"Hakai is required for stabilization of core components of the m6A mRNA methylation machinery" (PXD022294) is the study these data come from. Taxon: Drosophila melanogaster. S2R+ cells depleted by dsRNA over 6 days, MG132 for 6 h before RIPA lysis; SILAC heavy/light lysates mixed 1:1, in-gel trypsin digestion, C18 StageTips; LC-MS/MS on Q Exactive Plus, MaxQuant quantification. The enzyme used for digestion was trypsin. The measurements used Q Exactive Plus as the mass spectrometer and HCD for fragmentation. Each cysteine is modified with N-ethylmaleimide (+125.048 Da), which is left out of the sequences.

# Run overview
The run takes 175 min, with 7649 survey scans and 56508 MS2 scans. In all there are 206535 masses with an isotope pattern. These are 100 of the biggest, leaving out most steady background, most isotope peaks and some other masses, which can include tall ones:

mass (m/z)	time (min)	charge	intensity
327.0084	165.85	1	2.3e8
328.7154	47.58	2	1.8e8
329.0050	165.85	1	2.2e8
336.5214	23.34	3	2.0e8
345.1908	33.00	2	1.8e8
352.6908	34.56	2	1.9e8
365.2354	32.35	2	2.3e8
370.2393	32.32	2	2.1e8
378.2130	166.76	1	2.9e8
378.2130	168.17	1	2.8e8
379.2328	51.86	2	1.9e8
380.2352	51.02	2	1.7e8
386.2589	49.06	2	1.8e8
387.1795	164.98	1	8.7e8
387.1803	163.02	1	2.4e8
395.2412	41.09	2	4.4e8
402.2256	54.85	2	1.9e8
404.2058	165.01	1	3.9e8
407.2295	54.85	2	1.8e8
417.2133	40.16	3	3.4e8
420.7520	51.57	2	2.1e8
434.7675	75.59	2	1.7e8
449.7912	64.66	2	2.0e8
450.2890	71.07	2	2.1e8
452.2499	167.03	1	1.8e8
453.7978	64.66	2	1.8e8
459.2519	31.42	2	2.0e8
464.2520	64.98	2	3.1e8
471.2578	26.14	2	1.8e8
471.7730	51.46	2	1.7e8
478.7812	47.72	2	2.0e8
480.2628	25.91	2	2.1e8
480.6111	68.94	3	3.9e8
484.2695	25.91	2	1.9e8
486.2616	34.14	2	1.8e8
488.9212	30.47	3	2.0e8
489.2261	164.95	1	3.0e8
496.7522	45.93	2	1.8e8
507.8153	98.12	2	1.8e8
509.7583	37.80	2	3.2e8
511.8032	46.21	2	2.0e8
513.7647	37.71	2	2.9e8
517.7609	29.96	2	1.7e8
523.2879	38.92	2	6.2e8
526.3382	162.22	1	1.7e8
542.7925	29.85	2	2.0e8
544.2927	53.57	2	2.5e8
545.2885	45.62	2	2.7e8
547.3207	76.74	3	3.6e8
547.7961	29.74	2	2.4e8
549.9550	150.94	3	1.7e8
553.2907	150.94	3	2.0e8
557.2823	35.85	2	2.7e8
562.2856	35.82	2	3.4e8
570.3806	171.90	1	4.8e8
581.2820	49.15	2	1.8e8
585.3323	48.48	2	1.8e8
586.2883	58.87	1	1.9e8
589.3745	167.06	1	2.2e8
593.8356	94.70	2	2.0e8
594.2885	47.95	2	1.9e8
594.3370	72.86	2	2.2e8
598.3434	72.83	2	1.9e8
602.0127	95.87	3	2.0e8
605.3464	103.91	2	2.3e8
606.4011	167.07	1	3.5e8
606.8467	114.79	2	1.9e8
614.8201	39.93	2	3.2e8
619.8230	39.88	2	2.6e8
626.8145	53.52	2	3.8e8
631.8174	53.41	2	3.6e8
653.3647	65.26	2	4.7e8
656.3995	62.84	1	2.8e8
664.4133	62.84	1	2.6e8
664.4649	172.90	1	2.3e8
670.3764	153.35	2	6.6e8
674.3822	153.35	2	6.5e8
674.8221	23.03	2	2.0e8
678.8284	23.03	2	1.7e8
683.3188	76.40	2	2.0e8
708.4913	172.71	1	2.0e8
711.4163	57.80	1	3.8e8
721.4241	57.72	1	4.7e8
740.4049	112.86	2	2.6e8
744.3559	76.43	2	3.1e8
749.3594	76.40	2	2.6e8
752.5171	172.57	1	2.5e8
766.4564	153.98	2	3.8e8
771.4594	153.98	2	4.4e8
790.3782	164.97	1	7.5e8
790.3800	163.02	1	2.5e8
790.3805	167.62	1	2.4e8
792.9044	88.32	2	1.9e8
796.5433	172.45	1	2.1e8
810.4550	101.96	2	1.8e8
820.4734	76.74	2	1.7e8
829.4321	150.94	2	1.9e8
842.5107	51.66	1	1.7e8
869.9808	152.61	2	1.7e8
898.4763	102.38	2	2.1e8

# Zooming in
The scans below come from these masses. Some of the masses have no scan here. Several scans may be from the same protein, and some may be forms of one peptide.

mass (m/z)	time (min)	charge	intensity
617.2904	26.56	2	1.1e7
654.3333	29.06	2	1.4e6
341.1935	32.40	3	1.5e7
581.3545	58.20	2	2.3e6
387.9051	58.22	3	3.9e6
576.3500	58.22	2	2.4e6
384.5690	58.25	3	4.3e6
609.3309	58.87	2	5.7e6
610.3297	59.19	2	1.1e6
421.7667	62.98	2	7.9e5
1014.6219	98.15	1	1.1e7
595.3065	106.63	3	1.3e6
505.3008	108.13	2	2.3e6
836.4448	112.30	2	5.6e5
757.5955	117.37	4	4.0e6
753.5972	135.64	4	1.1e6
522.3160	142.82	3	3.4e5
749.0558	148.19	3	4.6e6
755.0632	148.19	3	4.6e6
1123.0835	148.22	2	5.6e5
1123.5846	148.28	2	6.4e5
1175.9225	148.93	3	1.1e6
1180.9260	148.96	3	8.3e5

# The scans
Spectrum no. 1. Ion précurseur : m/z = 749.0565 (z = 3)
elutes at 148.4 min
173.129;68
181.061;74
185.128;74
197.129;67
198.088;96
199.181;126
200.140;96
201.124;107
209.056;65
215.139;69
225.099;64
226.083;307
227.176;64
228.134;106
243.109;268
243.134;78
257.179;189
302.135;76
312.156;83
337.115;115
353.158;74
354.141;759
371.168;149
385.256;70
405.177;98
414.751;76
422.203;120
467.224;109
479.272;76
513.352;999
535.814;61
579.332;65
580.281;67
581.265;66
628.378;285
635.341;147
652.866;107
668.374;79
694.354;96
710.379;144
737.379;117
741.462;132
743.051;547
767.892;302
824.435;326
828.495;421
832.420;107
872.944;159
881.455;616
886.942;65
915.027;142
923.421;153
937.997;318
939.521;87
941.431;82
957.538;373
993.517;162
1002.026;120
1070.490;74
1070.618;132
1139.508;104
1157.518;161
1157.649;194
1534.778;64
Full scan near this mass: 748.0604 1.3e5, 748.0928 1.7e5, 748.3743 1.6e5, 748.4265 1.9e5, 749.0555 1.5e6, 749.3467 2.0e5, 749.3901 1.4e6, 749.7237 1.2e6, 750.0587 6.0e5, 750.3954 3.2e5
What it could be:
  QNQLNLDDFSLESLDPLRK 99%
Protein: PTB domain-containing adapter protein ced-6 (ced-6, Q7JUY7)
Fragment matches:
mz,ion
173.129,internal SL-CO
200.140,y3-NH3 2+
201.124,internal SL
215.139,internal LE-CO
225.099,b2-H2O
226.083,b2-NH3
228.134,internal LN
243.109,b2
243.134,internal LE
257.179,y4 2+
353.158,b3-H2O
354.141,b3-NH3
371.168,b3
414.751,y7 2+
467.224,b4-NH3
479.272,y8 2+
513.352,y4
535.814,y9 2+
579.332,y10 2+
580.281,b5-H2O
581.265,b5-NH3
628.378,y5
652.866,y11 2+
694.354,b6-NH3
710.379,y12 2+
741.462,y6
743.051,p-H2O 3+
767.892,y13 2+
824.435,y14 2+
828.495,y7
872.944,y15-NH3 2+
881.455,y15 2+
923.421,b8-H2O
937.997,y16 2+
939.521,y8-H2O
941.431,b8
957.538,y8
993.517,y17-NH3 2+
1002.026,y17 2+
1070.490,b9-H2O
1070.618,y9
1157.518,b10-H2O
1157.649,y10
1534.778,y13

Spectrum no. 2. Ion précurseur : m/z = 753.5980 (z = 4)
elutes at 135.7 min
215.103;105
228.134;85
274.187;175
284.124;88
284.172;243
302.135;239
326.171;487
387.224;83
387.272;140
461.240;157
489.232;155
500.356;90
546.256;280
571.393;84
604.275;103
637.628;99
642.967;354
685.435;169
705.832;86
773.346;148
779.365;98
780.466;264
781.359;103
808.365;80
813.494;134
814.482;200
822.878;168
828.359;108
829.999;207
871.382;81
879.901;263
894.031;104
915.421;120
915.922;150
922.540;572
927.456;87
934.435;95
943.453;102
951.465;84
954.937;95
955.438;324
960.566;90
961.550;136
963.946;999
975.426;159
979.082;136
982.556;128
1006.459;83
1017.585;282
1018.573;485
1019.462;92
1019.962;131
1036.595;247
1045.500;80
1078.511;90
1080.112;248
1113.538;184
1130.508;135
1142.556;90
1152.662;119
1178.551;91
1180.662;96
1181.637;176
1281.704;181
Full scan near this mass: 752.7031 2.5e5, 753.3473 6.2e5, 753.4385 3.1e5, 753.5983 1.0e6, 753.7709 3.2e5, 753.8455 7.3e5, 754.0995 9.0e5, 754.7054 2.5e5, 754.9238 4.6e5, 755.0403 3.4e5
What it could be:
  SAISNMFGFEPANSFGQHLFSNNNDHK isolated at M+1 99%
Protein: PTB domain-containing adapter protein ced-6 (ced-6, Q7JUY7)
Fragment matches:
mz,ion
284.172,y2
604.275,b6
642.967,y17 3+
705.832,y12 2+
779.365,y13 2+
808.365,b8
822.878,y14 2+
828.359,y7
871.382,y15-NH3 2+
879.901,y15 2+
915.421,y16 2+
915.922,y16 2+ isotope
954.937,y17-H2O 2+
955.438,b9
963.946,y17 2+
975.426,y8
1019.462,y18-H2O 2+
1019.962,y18-NH3 2+
1130.508,y20 2+

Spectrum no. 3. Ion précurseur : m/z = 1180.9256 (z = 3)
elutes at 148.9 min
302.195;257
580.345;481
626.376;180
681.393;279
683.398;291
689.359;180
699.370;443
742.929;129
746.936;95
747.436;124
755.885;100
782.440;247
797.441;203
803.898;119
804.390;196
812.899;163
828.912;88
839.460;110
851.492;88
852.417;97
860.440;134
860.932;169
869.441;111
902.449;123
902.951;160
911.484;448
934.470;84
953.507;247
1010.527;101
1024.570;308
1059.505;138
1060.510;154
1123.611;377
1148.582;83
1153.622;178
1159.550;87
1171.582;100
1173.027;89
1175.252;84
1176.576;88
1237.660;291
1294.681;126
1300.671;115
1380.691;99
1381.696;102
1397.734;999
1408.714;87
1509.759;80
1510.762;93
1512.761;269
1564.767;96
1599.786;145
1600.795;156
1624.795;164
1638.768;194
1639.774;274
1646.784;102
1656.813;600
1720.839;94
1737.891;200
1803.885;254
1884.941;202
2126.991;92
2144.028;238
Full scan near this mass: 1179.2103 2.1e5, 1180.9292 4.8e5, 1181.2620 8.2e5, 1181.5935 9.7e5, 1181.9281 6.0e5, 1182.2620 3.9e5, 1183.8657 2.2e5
What it could be:
  R[Label:13C(6)15N(4)]LNSVTTGNGLNGNTDLFGSDPFELNNGPNIFK[Label:13C(6)15N(2)] 99%
Protein: PTB domain-containing adapter protein ced-6 (ced-6, Q7JUY7)
Fragment matches:
mz,ion
302.195,y2
580.345,b5
626.376,y5
681.393,b6
683.398,y6
699.370,y12 2+
782.440,b7
797.441,y7
803.898,b16-H2O 2+
804.390,b16-NH3 2+
812.899,b16 2+
828.912,y15 2+
839.460,b8
860.440,b17-H2O 2+
860.932,b17-NH3 2+
869.441,b17 2+
902.449,y16 2+
902.951,y16 2+ isotope
911.484,y8
934.470,b18-NH3 2+
953.507,b9
1010.527,b10
1024.570,y9
1123.611,b11
1153.622,y10
1175.252,p-NH3 3+
1237.660,b12
1294.681,b13
1300.671,y11
1397.734,y12
1408.714,b14
1509.759,b15
1510.762,b15 isotope
1512.761,y13
1599.786,y14
1600.795,y14 isotope
1624.795,b16
1639.774,y15-NH3
1656.813,y15
1720.839,b17-NH3
1737.891,b17
1803.885,y16
1884.941,b18
2126.991,b21-NH3
2144.028,b21

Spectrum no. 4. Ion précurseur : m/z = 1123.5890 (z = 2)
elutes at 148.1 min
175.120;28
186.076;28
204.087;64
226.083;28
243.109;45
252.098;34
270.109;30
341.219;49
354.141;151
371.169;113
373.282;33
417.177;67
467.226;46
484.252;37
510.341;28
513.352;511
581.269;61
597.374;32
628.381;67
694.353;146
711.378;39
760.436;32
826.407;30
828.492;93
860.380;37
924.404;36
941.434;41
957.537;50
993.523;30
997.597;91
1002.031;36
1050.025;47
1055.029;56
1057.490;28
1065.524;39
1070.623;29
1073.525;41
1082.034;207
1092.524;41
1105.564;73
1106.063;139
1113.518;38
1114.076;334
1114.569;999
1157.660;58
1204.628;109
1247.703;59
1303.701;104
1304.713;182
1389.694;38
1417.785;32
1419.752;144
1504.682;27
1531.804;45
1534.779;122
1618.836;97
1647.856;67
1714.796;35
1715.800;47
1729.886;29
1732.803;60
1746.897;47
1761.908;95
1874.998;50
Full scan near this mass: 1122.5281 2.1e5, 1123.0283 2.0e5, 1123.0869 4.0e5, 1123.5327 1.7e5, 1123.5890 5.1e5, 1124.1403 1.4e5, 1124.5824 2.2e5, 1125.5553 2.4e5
What it could be:
  QNQLNLDDFSLESLDPLRK isolated at M+1 90%
Protein: PTB domain-containing adapter protein ced-6 (ced-6, Q7JUY7)
Fragment matches:
mz,ion
226.083,b2-NH3
243.109,b2
341.219,internal LNL
354.141,b3-NH3
371.169,b3
467.226,b4-NH3
484.252,b4
513.352,y4
581.269,b5-NH3
628.381,y5
694.353,b6-NH3
711.378,b6
826.407,b7
828.492,y7
924.404,b8-NH3
941.434,b8
957.537,y8
993.523,y17-NH3 2+
1002.031,y17 2+
1050.025,b18 2+
1070.623,y9
1114.076,p-H2O 2+
1114.569,p-NH3 2+
1157.660,y10
1304.713,y11
1419.752,y12
1504.682,b13
1534.779,y13
1647.856,y14
1714.796,b15-H2O
1715.800,b15-H2O isotope
1732.803,b15
1761.908,y15
1874.998,y16

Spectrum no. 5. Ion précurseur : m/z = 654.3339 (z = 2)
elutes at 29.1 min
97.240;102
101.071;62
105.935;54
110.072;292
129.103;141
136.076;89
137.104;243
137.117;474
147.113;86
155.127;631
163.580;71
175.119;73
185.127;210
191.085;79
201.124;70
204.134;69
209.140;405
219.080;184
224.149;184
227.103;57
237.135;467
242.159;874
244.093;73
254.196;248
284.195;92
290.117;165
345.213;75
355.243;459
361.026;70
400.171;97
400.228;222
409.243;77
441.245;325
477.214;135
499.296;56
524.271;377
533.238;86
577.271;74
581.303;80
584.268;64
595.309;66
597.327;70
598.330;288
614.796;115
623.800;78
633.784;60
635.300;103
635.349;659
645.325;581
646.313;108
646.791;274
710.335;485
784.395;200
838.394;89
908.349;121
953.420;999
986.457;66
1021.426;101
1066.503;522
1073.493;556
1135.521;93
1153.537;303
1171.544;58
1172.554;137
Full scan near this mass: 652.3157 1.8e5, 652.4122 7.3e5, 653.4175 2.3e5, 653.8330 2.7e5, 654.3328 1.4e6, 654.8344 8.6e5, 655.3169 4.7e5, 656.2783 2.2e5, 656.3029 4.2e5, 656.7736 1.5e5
What it could be: not identified

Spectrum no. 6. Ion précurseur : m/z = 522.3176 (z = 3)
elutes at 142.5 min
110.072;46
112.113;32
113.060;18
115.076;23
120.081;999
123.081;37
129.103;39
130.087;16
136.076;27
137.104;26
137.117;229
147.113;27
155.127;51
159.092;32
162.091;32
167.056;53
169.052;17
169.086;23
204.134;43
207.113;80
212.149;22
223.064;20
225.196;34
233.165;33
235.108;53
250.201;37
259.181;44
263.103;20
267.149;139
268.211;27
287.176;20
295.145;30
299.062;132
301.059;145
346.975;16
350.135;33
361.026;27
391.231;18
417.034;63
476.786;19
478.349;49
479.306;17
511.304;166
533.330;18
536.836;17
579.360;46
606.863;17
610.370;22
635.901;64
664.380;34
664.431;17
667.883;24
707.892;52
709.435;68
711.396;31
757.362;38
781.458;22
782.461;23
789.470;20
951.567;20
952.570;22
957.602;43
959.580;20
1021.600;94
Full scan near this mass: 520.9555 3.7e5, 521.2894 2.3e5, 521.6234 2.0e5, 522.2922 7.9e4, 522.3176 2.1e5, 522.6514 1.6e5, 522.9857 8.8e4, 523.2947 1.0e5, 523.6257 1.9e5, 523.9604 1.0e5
What it could be:
  FFLK[Label:13C(6)15N(2)]PM[Oxidation]IWPLLK[Label:13C(6)15N(2)] 98%
Protein: NADP-retinol dehydrogenase (CG2064-RA, C1C590)
Fragment matches:
mz,ion
120.081,immonium F
137.117,y1-H2O
155.127,y1
159.092,immonium W
250.201,y2-H2O
267.149,a2
268.211,y2
295.145,b2
478.349,y4
479.306,y8-CH4SO 2+
511.304,y8 2+
579.360,y9 2+
635.901,y10 2+
664.431,y5
709.435,y11 2+
957.602,y8-CH4SO
1021.600,y8

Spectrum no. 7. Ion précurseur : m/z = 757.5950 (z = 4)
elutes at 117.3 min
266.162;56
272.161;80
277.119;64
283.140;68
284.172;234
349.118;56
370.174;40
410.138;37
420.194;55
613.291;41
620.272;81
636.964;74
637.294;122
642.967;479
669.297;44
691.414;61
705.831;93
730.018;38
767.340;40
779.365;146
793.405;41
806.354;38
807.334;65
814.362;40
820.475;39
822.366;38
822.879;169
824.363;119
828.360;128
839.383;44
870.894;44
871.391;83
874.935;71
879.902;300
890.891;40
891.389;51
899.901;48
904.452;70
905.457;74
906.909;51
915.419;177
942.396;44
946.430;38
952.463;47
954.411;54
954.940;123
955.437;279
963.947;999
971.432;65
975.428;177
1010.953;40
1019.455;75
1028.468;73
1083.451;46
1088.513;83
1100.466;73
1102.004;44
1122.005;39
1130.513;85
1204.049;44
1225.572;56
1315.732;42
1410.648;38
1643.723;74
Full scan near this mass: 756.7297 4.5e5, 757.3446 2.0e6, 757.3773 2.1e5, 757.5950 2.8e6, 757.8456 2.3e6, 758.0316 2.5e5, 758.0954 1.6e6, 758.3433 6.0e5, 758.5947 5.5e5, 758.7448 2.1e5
What it could be:
  SAISNM[Oxidation]FGFEPANSFGQHLFSNNNDHK isolated at M+1 99%
Protein: PTB domain-containing adapter protein ced-6 (ced-6, Q7JUY7)
Fragment matches:
mz,ion
266.162,y2-H2O
272.161,b3
277.119,internal FE
283.140,internal PAN
284.172,y2
349.118,internal SNM[Oxidation]
370.174,internal PANS
613.291,y10 2+
620.272,b6
642.967,y17 3+
705.831,y12 2+
767.340,b7
779.365,y13 2+
806.354,b8-H2O
807.334,b8-NH3
814.362,y14-NH3 2+
822.879,y14 2+
824.363,b8
828.360,y7
870.894,y15-H2O 2+
871.391,y15-NH3 2+
879.902,y15 2+
906.909,y16-NH3 2+
915.419,y16 2+
954.411,b9-NH3
954.940,y17-H2O 2+
955.437,y17-NH3 2+
963.947,y17 2+
971.432,b9
975.428,y8
1019.455,y18-H2O 2+
1028.468,y18 2+
1083.451,b10-NH3
1088.513,y9
1100.466,b10
1102.004,y19 2+
1122.005,y20-NH3 2+
1130.513,y20 2+
1204.049,y21 2+
1225.572,y10
1410.648,y12

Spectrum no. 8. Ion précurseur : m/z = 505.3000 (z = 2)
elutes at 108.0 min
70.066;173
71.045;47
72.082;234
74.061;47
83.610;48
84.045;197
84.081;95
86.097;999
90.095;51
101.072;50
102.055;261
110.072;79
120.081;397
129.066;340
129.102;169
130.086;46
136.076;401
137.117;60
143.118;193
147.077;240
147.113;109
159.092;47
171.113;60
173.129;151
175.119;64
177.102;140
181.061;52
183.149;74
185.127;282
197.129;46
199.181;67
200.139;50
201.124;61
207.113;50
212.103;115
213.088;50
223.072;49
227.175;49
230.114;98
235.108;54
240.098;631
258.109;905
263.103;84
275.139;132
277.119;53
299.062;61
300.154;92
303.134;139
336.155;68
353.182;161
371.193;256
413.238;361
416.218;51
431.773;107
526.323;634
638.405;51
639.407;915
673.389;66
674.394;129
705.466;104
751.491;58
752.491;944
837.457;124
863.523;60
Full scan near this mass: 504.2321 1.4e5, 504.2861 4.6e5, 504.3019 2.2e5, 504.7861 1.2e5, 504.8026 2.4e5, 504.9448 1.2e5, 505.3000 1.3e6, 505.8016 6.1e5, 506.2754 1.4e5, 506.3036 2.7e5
What it could be:
  QELIIDLR[Label:13C(6)15N(4)] 75%
Fragment matches:
mz,ion
84.045,immonium E-H2O
86.097,immonium L/I
101.072,a1
102.055,immonium E
185.127,y1
199.181,internal LI-CO
227.175,internal LI
230.114,a2
240.098,b2-H2O
258.109,b2
353.182,b3-H2O
371.193,b3
413.238,y3
526.323,y4
639.407,y5
752.491,y6
863.523,y7-H2O

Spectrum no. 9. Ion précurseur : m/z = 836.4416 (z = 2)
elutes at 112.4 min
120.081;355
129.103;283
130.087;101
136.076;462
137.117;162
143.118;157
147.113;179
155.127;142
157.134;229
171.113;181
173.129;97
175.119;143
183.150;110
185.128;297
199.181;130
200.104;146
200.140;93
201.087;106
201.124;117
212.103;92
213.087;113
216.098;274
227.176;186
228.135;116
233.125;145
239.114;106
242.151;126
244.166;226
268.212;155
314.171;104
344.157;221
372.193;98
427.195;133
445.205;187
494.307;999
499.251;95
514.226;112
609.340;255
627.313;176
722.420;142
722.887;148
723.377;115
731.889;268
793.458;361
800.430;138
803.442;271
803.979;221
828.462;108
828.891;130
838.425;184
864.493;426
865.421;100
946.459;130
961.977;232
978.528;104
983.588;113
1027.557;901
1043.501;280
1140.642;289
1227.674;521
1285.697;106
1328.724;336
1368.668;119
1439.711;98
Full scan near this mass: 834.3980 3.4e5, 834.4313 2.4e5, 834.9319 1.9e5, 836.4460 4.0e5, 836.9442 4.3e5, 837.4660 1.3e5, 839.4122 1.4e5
What it could be:
  SGAQTSIYAALDPELK[Label:13C(6)15N(2)] 99%
Protein: NADP-retinol dehydrogenase (CG2064-RA, C1C590)
Fragment matches:
mz,ion
136.076,immonium Y
137.117,y1-H2O
155.127,y1
157.134,internal AL-CO
173.129,internal SI-CO
185.128,internal AL
200.104,internal AQ
201.124,internal SI
213.087,internal DP
216.098,b3
268.212,y2
344.157,b4
427.195,b5-H2O
445.205,b5
494.307,y4
514.226,b6-H2O
609.340,y5
627.313,b7-H2O
722.420,y6
793.458,y7
864.493,y8
1027.557,y9
1140.642,y10
1227.674,y11
1328.724,y12

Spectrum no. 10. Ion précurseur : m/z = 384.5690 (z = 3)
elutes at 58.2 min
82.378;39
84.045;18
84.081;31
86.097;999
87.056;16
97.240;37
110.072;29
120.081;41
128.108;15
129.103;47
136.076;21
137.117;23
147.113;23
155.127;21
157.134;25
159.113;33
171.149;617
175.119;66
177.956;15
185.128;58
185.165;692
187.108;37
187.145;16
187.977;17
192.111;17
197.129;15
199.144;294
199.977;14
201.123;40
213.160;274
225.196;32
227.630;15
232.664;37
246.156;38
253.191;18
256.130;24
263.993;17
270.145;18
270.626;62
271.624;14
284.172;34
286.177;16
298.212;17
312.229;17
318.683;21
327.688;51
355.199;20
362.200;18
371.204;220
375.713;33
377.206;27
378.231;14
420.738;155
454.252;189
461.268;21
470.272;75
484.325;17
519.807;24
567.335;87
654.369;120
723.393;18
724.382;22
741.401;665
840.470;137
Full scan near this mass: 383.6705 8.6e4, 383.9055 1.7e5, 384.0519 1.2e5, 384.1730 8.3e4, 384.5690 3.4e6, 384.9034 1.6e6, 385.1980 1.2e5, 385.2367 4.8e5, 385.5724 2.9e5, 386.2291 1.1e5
What it could be:
  IVVVSSLAHAR 99%
Protein: NADP-retinol dehydrogenase (CG2064-RA, C1C590)
Fragment matches:
mz,ion
86.097,immonium L/I
110.072,immonium H
157.134,internal LA-CO
159.113,internal VS-CO
171.149,internal VV-CO
175.119,y1
185.128,internal LA
185.165,a2
187.108,internal VS
192.111,y3 2+
199.144,internal VV
201.123,internal SL
213.160,b2
227.630,y4 2+
246.156,y2
284.172,y5 2+
286.177,internal VVS
298.212,internal VVV
312.229,b3
318.683,y6-H2O 2+
327.688,y6 2+
362.200,y7-H2O 2+
371.204,y7 2+
420.738,y8 2+
454.252,y4
461.268,y9-H2O 2+
470.272,y9 2+
519.807,y10 2+
567.335,y5
654.369,y6
723.393,y7-H2O
741.401,y7
840.470,y8

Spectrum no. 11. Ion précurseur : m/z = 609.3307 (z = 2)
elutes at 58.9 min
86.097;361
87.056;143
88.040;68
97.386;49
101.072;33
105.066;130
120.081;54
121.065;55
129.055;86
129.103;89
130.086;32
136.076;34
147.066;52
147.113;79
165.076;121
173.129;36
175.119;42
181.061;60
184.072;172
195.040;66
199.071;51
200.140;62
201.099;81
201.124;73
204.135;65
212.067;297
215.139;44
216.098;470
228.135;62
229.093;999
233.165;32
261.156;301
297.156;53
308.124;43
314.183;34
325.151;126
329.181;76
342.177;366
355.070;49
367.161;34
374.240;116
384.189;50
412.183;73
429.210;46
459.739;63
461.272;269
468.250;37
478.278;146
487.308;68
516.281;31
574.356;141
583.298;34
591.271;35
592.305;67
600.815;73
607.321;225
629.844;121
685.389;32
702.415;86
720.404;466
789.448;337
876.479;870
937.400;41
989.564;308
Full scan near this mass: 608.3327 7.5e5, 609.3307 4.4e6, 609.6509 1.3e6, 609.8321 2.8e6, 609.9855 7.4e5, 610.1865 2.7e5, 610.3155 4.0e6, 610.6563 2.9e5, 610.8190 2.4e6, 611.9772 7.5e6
What it could be:
  NNLSSQISIGGK 99%
Protein: PTB domain-containing adapter protein ced-6 (ced-6, Q7JUY7)
Fragment matches:
mz,ion
86.097,immonium L/I
87.056,a1
101.072,immonium Q
129.103,y1-H2O
130.086,y1-NH3
147.113,y1
173.129,internal LS-CO
200.140,internal NL-CO
201.099,a2
201.124,internal LS
204.135,y2
212.067,b2-NH3
216.098,internal SQ
228.135,internal NL
229.093,b2
261.156,y3
314.183,a3
325.151,b3-NH3
329.181,internal SQI
342.177,b3
374.240,y4
412.183,b4-NH3
429.210,b4
461.272,y5
574.356,y6
600.815,p-NH3 2+
685.389,y7-NH3
702.415,y7
789.448,y8
876.479,y9
989.564,y10

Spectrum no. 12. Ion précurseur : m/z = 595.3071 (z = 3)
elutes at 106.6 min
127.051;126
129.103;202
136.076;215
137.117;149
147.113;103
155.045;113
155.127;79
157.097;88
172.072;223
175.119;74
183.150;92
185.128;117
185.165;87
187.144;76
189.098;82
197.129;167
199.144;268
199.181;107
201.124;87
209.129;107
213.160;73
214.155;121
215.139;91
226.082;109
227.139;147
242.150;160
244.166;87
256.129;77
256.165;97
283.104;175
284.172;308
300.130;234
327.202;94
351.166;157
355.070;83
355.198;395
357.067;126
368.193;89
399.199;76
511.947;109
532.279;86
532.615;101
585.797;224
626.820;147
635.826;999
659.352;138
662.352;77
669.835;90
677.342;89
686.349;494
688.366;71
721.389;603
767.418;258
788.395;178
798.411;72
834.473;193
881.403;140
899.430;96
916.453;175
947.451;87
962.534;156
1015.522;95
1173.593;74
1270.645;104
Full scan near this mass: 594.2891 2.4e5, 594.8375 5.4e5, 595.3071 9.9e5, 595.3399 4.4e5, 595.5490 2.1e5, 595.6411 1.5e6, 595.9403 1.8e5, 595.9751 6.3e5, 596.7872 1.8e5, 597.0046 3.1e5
What it could be:
  GNQLTPSAVQEFIDHK 99%
Protein: Isoform C of Modifier of mdg4 (mod(mdg4), Q86B87-9) (or a close relative)
Fragment matches:
mz,ion
129.103,y1-H2O
147.113,y1
155.045,b2-NH3
172.072,b2
256.129,internal PSA
283.104,b3-NH3
284.172,y2
300.130,b3
355.198,internal PSAV
399.199,y3
626.820,y11-H2O 2+
635.826,y11 2+
659.352,y5
677.342,y12-H2O 2+
686.349,y12 2+
788.395,y6
798.411,y14-NH3 2+
899.430,y7-NH3
916.453,y7
1015.522,y8
1173.593,y10
1270.645,y11

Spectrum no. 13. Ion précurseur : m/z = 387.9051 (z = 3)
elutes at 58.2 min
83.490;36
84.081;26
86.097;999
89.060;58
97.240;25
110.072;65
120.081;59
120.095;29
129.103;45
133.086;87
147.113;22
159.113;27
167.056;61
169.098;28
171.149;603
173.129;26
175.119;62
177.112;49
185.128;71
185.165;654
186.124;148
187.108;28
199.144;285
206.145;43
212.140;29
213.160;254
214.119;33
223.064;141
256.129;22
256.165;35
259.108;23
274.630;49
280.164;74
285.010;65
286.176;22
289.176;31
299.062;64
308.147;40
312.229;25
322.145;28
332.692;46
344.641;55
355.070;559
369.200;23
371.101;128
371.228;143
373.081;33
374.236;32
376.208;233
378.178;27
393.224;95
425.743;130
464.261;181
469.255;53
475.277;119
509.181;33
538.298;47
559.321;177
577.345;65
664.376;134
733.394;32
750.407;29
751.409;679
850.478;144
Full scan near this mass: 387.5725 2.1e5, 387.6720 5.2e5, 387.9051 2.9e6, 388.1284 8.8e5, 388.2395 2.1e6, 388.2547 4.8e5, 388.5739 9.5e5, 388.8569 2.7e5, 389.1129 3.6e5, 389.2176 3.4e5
Compared with scan 10, the neutral mass is about 10.01 Da heavier. The peaks in common include that scan's b2 and b3. Moved by the same mass, divided by the ion's charge: that scan's y1 to 185.128, y2 to 256.165, y4 to 464.261, y5 to 577.345, y5 2+ to 289.176.
What it could be:
  IVVVSSLAHAR[Label:13C(6)15N(4)] 99%
Protein: NADP-retinol dehydrogenase (CG2064-RA, C1C590)
Fragment matches:
mz,ion
86.097,immonium L/I
110.072,immonium H
159.113,internal VS-CO
169.098,internal VS-H2O
171.149,internal VV-CO
185.128,y1
185.165,a2
187.108,internal VS
199.144,internal VV
213.160,b2
256.165,y2
286.176,internal VVS
289.176,y5 2+
312.229,b3
332.692,y6 2+
376.208,y7 2+
393.224,y3
425.743,y8 2+
464.261,y4
475.277,y9 2+
577.345,y5
664.376,y6
733.394,y7-H2O
751.409,y7
850.478,y8

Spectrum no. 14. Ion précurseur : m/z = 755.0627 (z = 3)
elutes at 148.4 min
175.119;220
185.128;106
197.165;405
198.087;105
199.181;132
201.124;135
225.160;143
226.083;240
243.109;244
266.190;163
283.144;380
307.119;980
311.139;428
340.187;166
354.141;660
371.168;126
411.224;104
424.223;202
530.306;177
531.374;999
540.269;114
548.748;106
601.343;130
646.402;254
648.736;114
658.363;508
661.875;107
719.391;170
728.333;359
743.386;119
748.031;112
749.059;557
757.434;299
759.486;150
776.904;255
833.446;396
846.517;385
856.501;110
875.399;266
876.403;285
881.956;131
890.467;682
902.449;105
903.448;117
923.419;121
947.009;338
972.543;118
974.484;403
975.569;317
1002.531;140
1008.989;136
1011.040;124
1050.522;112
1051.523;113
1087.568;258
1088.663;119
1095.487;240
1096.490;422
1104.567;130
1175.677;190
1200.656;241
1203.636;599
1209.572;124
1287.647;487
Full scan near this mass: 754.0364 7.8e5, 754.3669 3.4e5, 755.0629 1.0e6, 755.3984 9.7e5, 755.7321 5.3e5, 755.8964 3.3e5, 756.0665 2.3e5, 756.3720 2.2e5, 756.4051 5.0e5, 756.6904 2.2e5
Against scan 1, this peptide measures about 18.02 Da heavier. Shared peaks include that scan's b2 and b3. Moved by the same mass, divided by the ion's charge: scan 1's y4 to 531.374, y4 2+ to 266.190, y5 to 646.402, y6 to 759.486, y7 to 846.517.
What it could be:
  QNQLNLDDFSLESLDPLR[Label:13C(6)15N(4)]K[Label:13C(6)15N(2)] 99%
Protein: PTB domain-containing adapter protein ced-6 (ced-6, Q7JUY7)
Fragment matches:
mz,ion
201.124,internal SL
226.083,b2-NH3
243.109,b2
266.190,y4 2+
354.141,b3-NH3
371.168,b3
531.374,y4
646.402,y5
661.875,y11 2+
719.391,y12 2+
749.059,p-H2O 3+
759.486,y6
776.904,y13 2+
833.446,y14 2+
846.517,y7
881.956,y15-NH3 2+
890.467,y15 2+
923.419,b8-H2O
947.009,y16 2+
975.569,y8
1002.531,y17-NH3 2+
1011.040,y17 2+
1175.677,y10

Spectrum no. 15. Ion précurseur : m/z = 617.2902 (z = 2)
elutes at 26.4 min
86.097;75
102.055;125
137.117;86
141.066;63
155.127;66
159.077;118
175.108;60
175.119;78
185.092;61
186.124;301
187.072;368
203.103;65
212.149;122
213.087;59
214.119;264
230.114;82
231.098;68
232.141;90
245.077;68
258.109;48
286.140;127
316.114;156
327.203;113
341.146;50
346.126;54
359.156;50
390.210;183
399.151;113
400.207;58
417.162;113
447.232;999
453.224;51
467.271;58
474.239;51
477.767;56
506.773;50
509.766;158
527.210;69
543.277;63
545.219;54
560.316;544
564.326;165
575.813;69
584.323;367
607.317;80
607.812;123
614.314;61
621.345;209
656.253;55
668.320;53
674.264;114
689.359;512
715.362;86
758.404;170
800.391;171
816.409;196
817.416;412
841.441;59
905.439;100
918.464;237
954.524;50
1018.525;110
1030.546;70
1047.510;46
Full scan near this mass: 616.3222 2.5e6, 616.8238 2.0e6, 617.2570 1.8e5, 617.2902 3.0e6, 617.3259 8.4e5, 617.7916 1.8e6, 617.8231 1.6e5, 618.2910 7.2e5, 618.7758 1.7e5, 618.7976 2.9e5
What it could be:
  ADETQEIGGTGR 99%
Protein: PTB domain-containing adapter protein ced-6 (ced-6, Q7JUY7)
Fragment matches:
mz,ion
86.097,immonium L/I
102.055,immonium E
159.077,a2
175.119,y1
187.072,b2
203.103,internal ET-CO
213.087,internal ET-H2O
230.114,internal TQ
231.098,internal ET
232.141,y2
245.077,internal DE
258.109,internal QE
316.114,b3
341.146,internal ETQ-H2O
346.126,internal DET
359.156,internal ETQ
390.210,y4
399.151,b4-H2O
400.207,y8-H2O 2+
417.162,b4
447.232,y5
527.210,b5-H2O
545.219,b5
560.316,y6
656.253,b6-H2O
674.264,b6
689.359,y7
800.391,y8-NH3
817.416,y8
918.464,y9
1047.510,y10

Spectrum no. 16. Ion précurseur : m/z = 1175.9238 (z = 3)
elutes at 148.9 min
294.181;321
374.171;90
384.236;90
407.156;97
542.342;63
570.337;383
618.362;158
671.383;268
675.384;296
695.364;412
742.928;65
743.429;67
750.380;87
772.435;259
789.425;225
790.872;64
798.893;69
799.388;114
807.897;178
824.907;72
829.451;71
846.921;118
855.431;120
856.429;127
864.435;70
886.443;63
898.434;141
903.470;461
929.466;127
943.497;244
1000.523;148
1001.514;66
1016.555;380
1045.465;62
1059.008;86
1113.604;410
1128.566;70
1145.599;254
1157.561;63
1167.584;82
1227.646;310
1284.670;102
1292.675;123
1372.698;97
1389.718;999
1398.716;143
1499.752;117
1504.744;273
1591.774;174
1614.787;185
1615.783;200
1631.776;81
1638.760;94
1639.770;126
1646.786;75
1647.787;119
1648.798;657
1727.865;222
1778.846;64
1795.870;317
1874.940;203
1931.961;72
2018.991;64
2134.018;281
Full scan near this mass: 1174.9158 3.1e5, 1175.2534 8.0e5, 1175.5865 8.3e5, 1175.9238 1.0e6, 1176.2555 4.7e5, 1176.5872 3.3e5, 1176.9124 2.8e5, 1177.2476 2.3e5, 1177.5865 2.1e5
What it could be:
  RLNSVTTGNGLNGNTDLFGSDPFELNNGPNIFK isolated at M+3 99%
Protein: PTB domain-containing adapter protein ced-6 (ced-6, Q7JUY7)
Fragment matches:
mz,ion
294.181,y2
374.171,internal PFE
384.236,b3
407.156,internal FGSD
542.342,a5
570.337,b5
618.362,y5
671.383,b6
675.384,y6
695.364,y12 2+
750.380,b15 2+
772.435,b7
789.425,y7
798.893,b16-H2O 2+
799.388,b16-NH3 2+
807.897,b16 2+
824.907,y15 2+
829.451,b8
855.431,b17-H2O 2+
864.435,b17 2+
886.443,y8-NH3
898.434,y16 2+
903.470,y8
929.466,b18-NH3 2+
943.497,b9
1000.523,b10
1016.555,y9
1059.008,b21-NH3 2+
1113.604,b11
1128.566,y10-NH3
1145.599,y10
1227.646,b12
1284.670,b13
1292.675,y11
1372.698,y12-NH3
1389.718,y12
1398.716,b14
1499.752,b15
1504.744,y13
1591.774,y14
1614.787,b16
1615.783,b16 isotope
1631.776,y15-NH3
1648.798,y15
1727.865,b17
1778.846,y16-NH3
1795.870,y16
1874.940,b18
1931.961,b19
2018.991,b20
2134.018,b21

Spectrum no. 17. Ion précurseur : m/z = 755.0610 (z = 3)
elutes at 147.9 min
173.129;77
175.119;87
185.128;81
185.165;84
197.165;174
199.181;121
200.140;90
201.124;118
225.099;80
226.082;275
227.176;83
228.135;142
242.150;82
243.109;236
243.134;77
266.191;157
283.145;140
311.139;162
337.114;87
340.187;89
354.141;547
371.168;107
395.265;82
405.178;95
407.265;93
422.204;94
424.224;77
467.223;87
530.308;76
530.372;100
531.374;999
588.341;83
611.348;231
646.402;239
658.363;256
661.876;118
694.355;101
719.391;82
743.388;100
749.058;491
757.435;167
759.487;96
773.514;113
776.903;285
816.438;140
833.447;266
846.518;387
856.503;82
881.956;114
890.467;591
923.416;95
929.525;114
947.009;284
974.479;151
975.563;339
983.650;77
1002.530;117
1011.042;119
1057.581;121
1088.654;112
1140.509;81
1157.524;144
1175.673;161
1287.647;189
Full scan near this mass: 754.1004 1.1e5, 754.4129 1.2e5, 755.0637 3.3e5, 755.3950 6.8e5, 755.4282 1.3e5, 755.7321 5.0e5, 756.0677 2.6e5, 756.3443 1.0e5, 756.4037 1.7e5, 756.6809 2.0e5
The same precursor as scan 14 and at about the same time. Recurring here: scan 14's y10, y11 2+, y12 2+, y13 2+, y14 2+, y15 2+, y16 2+ and y17 2+.
What it could be:
  QNQLNLDDFSLESLDPLR[Label:13C(6)15N(4)]K[Label:13C(6)15N(2)] 99%
Protein: PTB domain-containing adapter protein ced-6 (ced-6, Q7JUY7)
Fragment matches:
mz,ion
173.129,internal SL-CO
200.140,internal LN-CO
201.124,internal SL
225.099,b2-H2O
226.082,b2-NH3
228.135,internal LN
242.150,internal QL
243.109,b2
243.134,internal LE
266.191,y4 2+
354.141,b3-NH3
371.168,b3
467.223,b4-NH3
531.374,y4
588.341,y10 2+
646.402,y5
661.876,y11 2+
694.355,b6-NH3
719.391,y12 2+
749.058,p-H2O 3+
759.487,y6
776.903,y13 2+
833.447,y14 2+
846.518,y7
881.956,y15-NH3 2+
890.467,y15 2+
923.416,b8-H2O
947.009,y16 2+
975.563,y8
1002.530,y17-NH3 2+
1011.042,y17 2+
1088.654,y9
1157.524,b10-H2O
1175.673,y10

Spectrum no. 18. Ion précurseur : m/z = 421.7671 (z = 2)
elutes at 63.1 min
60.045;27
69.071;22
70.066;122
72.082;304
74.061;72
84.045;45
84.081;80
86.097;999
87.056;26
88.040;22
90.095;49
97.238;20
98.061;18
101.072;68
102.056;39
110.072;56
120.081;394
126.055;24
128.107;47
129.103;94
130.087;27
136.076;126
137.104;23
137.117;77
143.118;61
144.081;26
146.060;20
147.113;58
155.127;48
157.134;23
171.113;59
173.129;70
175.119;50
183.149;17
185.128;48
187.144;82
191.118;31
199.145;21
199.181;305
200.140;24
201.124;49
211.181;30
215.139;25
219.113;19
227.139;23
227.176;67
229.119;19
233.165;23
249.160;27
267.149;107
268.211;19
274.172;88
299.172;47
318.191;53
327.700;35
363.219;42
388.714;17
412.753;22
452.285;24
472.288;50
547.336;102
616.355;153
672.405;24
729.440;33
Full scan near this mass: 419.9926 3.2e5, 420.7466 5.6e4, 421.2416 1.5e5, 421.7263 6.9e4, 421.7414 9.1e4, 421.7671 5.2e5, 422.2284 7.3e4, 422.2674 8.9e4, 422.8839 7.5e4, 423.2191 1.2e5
What it could be:
  IIGLQYK[Label:13C(6)15N(2)] 40%
Protein: DNA topoisomerase 2 (Top2, P15348), if the peptide is right
Fragment matches:
mz,ion
84.045,immonium Q-NH3
86.097,immonium L/I
101.072,immonium Q
136.076,immonium Y
137.117,y1-H2O
155.127,y1
199.181,a2
227.176,b2
299.172,internal GLQ
318.191,y2
616.355,y5
729.440,y6

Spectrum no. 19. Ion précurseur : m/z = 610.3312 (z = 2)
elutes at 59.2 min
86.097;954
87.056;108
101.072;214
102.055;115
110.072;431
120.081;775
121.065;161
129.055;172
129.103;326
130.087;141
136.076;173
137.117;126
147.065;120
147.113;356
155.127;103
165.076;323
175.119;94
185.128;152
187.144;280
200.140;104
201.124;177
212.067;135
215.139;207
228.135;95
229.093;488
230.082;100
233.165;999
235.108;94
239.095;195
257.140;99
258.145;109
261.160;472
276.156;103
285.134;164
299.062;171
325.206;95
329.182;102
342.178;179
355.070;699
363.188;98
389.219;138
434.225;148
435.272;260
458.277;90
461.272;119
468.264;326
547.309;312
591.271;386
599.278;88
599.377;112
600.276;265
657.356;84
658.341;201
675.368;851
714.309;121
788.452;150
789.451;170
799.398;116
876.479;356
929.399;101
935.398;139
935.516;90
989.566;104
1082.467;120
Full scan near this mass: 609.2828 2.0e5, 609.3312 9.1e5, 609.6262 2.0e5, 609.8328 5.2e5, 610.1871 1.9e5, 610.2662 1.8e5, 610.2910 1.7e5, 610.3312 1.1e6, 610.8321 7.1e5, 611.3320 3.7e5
What it could be:
  NNLSSQISIGGK isolated at M+2 99%
Protein: PTB domain-containing adapter protein ced-6 (ced-6, Q7JUY7)
Fragment matches:
mz,ion
86.097,immonium L/I
87.056,a1
101.072,immonium Q
129.103,y1-H2O
130.087,y1-NH3
147.113,y1
212.067,b2-NH3
228.135,internal IGG
229.093,b2
258.145,internal SIG
261.160,y3
329.182,internal SQI
342.178,b3
461.272,y5
789.451,y8
876.479,y9
989.566,y10

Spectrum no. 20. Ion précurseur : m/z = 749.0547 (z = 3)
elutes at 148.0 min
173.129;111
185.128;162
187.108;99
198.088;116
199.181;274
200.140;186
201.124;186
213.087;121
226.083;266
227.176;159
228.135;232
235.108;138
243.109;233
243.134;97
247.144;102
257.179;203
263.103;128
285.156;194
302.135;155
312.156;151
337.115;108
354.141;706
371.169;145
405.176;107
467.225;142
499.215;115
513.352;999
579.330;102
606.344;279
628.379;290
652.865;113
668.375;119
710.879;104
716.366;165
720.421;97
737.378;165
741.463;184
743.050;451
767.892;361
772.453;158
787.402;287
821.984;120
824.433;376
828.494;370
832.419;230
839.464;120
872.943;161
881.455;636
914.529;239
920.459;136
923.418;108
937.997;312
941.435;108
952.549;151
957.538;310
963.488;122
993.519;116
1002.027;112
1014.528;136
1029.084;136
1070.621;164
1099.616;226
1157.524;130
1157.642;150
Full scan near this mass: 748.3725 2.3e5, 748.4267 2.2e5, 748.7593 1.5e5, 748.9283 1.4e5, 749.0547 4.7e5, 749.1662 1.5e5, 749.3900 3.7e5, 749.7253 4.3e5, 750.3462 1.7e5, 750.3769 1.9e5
Same precursor as scan 1 and at about the same time. The peaks in common include scan 1's y9, y10 2+, y11 2+, y13 2+, y14 2+, y15 2+, y16 2+ and y17 2+.
What it could be:
  QNQLNLDDFSLESLDPLRK 99%
Protein: PTB domain-containing adapter protein ced-6 (ced-6, Q7JUY7)
Fragment matches:
mz,ion
173.129,internal SL-CO
200.140,y3-NH3 2+
201.124,internal SL
213.087,internal DP
226.083,b2-NH3
228.135,internal LN
235.108,internal FS
243.109,b2
243.134,internal LE
257.179,y4 2+
263.103,internal DF
354.141,b3-NH3
371.169,b3
467.225,b4-NH3
513.352,y4
579.330,y10 2+
628.379,y5
652.865,y11 2+
741.463,y6
743.050,p-H2O 3+
767.892,y13 2+
824.433,y14 2+
828.494,y7
872.943,y15-NH3 2+
881.455,y15 2+
923.418,b8-H2O
937.997,y16 2+
941.435,b8
957.538,y8
993.519,y17-NH3 2+
1002.027,y17 2+
1070.621,y9
1157.524,b10-H2O

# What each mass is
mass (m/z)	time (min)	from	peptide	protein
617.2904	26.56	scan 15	ADETQEIGGTGR	ced-6
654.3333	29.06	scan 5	unknown	-
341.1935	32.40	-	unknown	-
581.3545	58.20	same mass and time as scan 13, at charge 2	IVVVSSLAHAR[Label:13C(6)15N(4)]	NADP-retinol dehydrogenase (C1C590)
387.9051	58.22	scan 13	IVVVSSLAHAR[Label:13C(6)15N(4)]	NADP-retinol dehydrogenase (C1C590)
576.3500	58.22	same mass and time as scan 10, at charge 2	IVVVSSLAHAR	NADP-retinol dehydrogenase (C1C590)
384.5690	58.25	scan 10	IVVVSSLAHAR	NADP-retinol dehydrogenase (C1C590)
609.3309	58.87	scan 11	NNLSSQISIGGK	ced-6
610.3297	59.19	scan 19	NNLSSQISIGGK isolated at M+2	ced-6
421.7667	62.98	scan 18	IIGLQYK[Label:13C(6)15N(2)] (only a guess)	Top2, if the peptide is right
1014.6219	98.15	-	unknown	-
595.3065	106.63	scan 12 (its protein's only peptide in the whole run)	GNQLTPSAVQEFIDHK	mod(mdg4) (or a close relative) (rests on one peptide)
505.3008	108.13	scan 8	QELIIDLR[Label:13C(6)15N(4)] (uncertain)	-
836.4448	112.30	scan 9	SGAQTSIYAALDPELK[Label:13C(6)15N(2)]	NADP-retinol dehydrogenase (C1C590)
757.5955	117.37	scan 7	SAISNM[Oxidation]FGFEPANSFGQHLFSNNNDHK isolated at M+1	ced-6
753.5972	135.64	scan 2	SAISNMFGFEPANSFGQHLFSNNNDHK isolated at M+1	ced-6
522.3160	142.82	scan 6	FFLK[Label:13C(6)15N(2)]PM[Oxidation]IWPLLK[Label:13C(6)15N(2)]	NADP-retinol dehydrogenase (C1C590)
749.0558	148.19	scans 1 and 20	QNQLNLDDFSLESLDPLRK	ced-6
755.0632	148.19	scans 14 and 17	QNQLNLDDFSLESLDPLR[Label:13C(6)15N(4)]K[Label:13C(6)15N(2)]	ced-6
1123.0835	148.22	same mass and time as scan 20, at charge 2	QNQLNLDDFSLESLDPLRK	ced-6
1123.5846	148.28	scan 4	QNQLNLDDFSLESLDPLRK isolated at M+1	ced-6
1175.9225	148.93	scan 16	RLNSVTTGNGLNGNTDLFGSDPFELNNGPNIFK isolated at M+3	ced-6
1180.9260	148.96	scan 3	R[Label:13C(6)15N(4)]LNSVTTGNGLNGNTDLFGSDPFELNNGPNIFK[Label:13C(6)15N(2)]	ced-6

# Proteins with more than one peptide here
- Scans 1, 2, 3, 4, 7, 11, 14, 15, 16, 17, 19 and 20: 5 peptides of PTB domain-containing adapter protein ced-6 (ced-6, Q7JUY7). These scans cover residues 350-361, 384-422 and 466-517 of its 517 residues.
- Scans 6, 9, 10 and 13: 3 peptides of NADP-retinol dehydrogenase (CG2064-RA, C1C590). These scans cover residues 193-203, 274-285 and 289-304 of its 349 residues.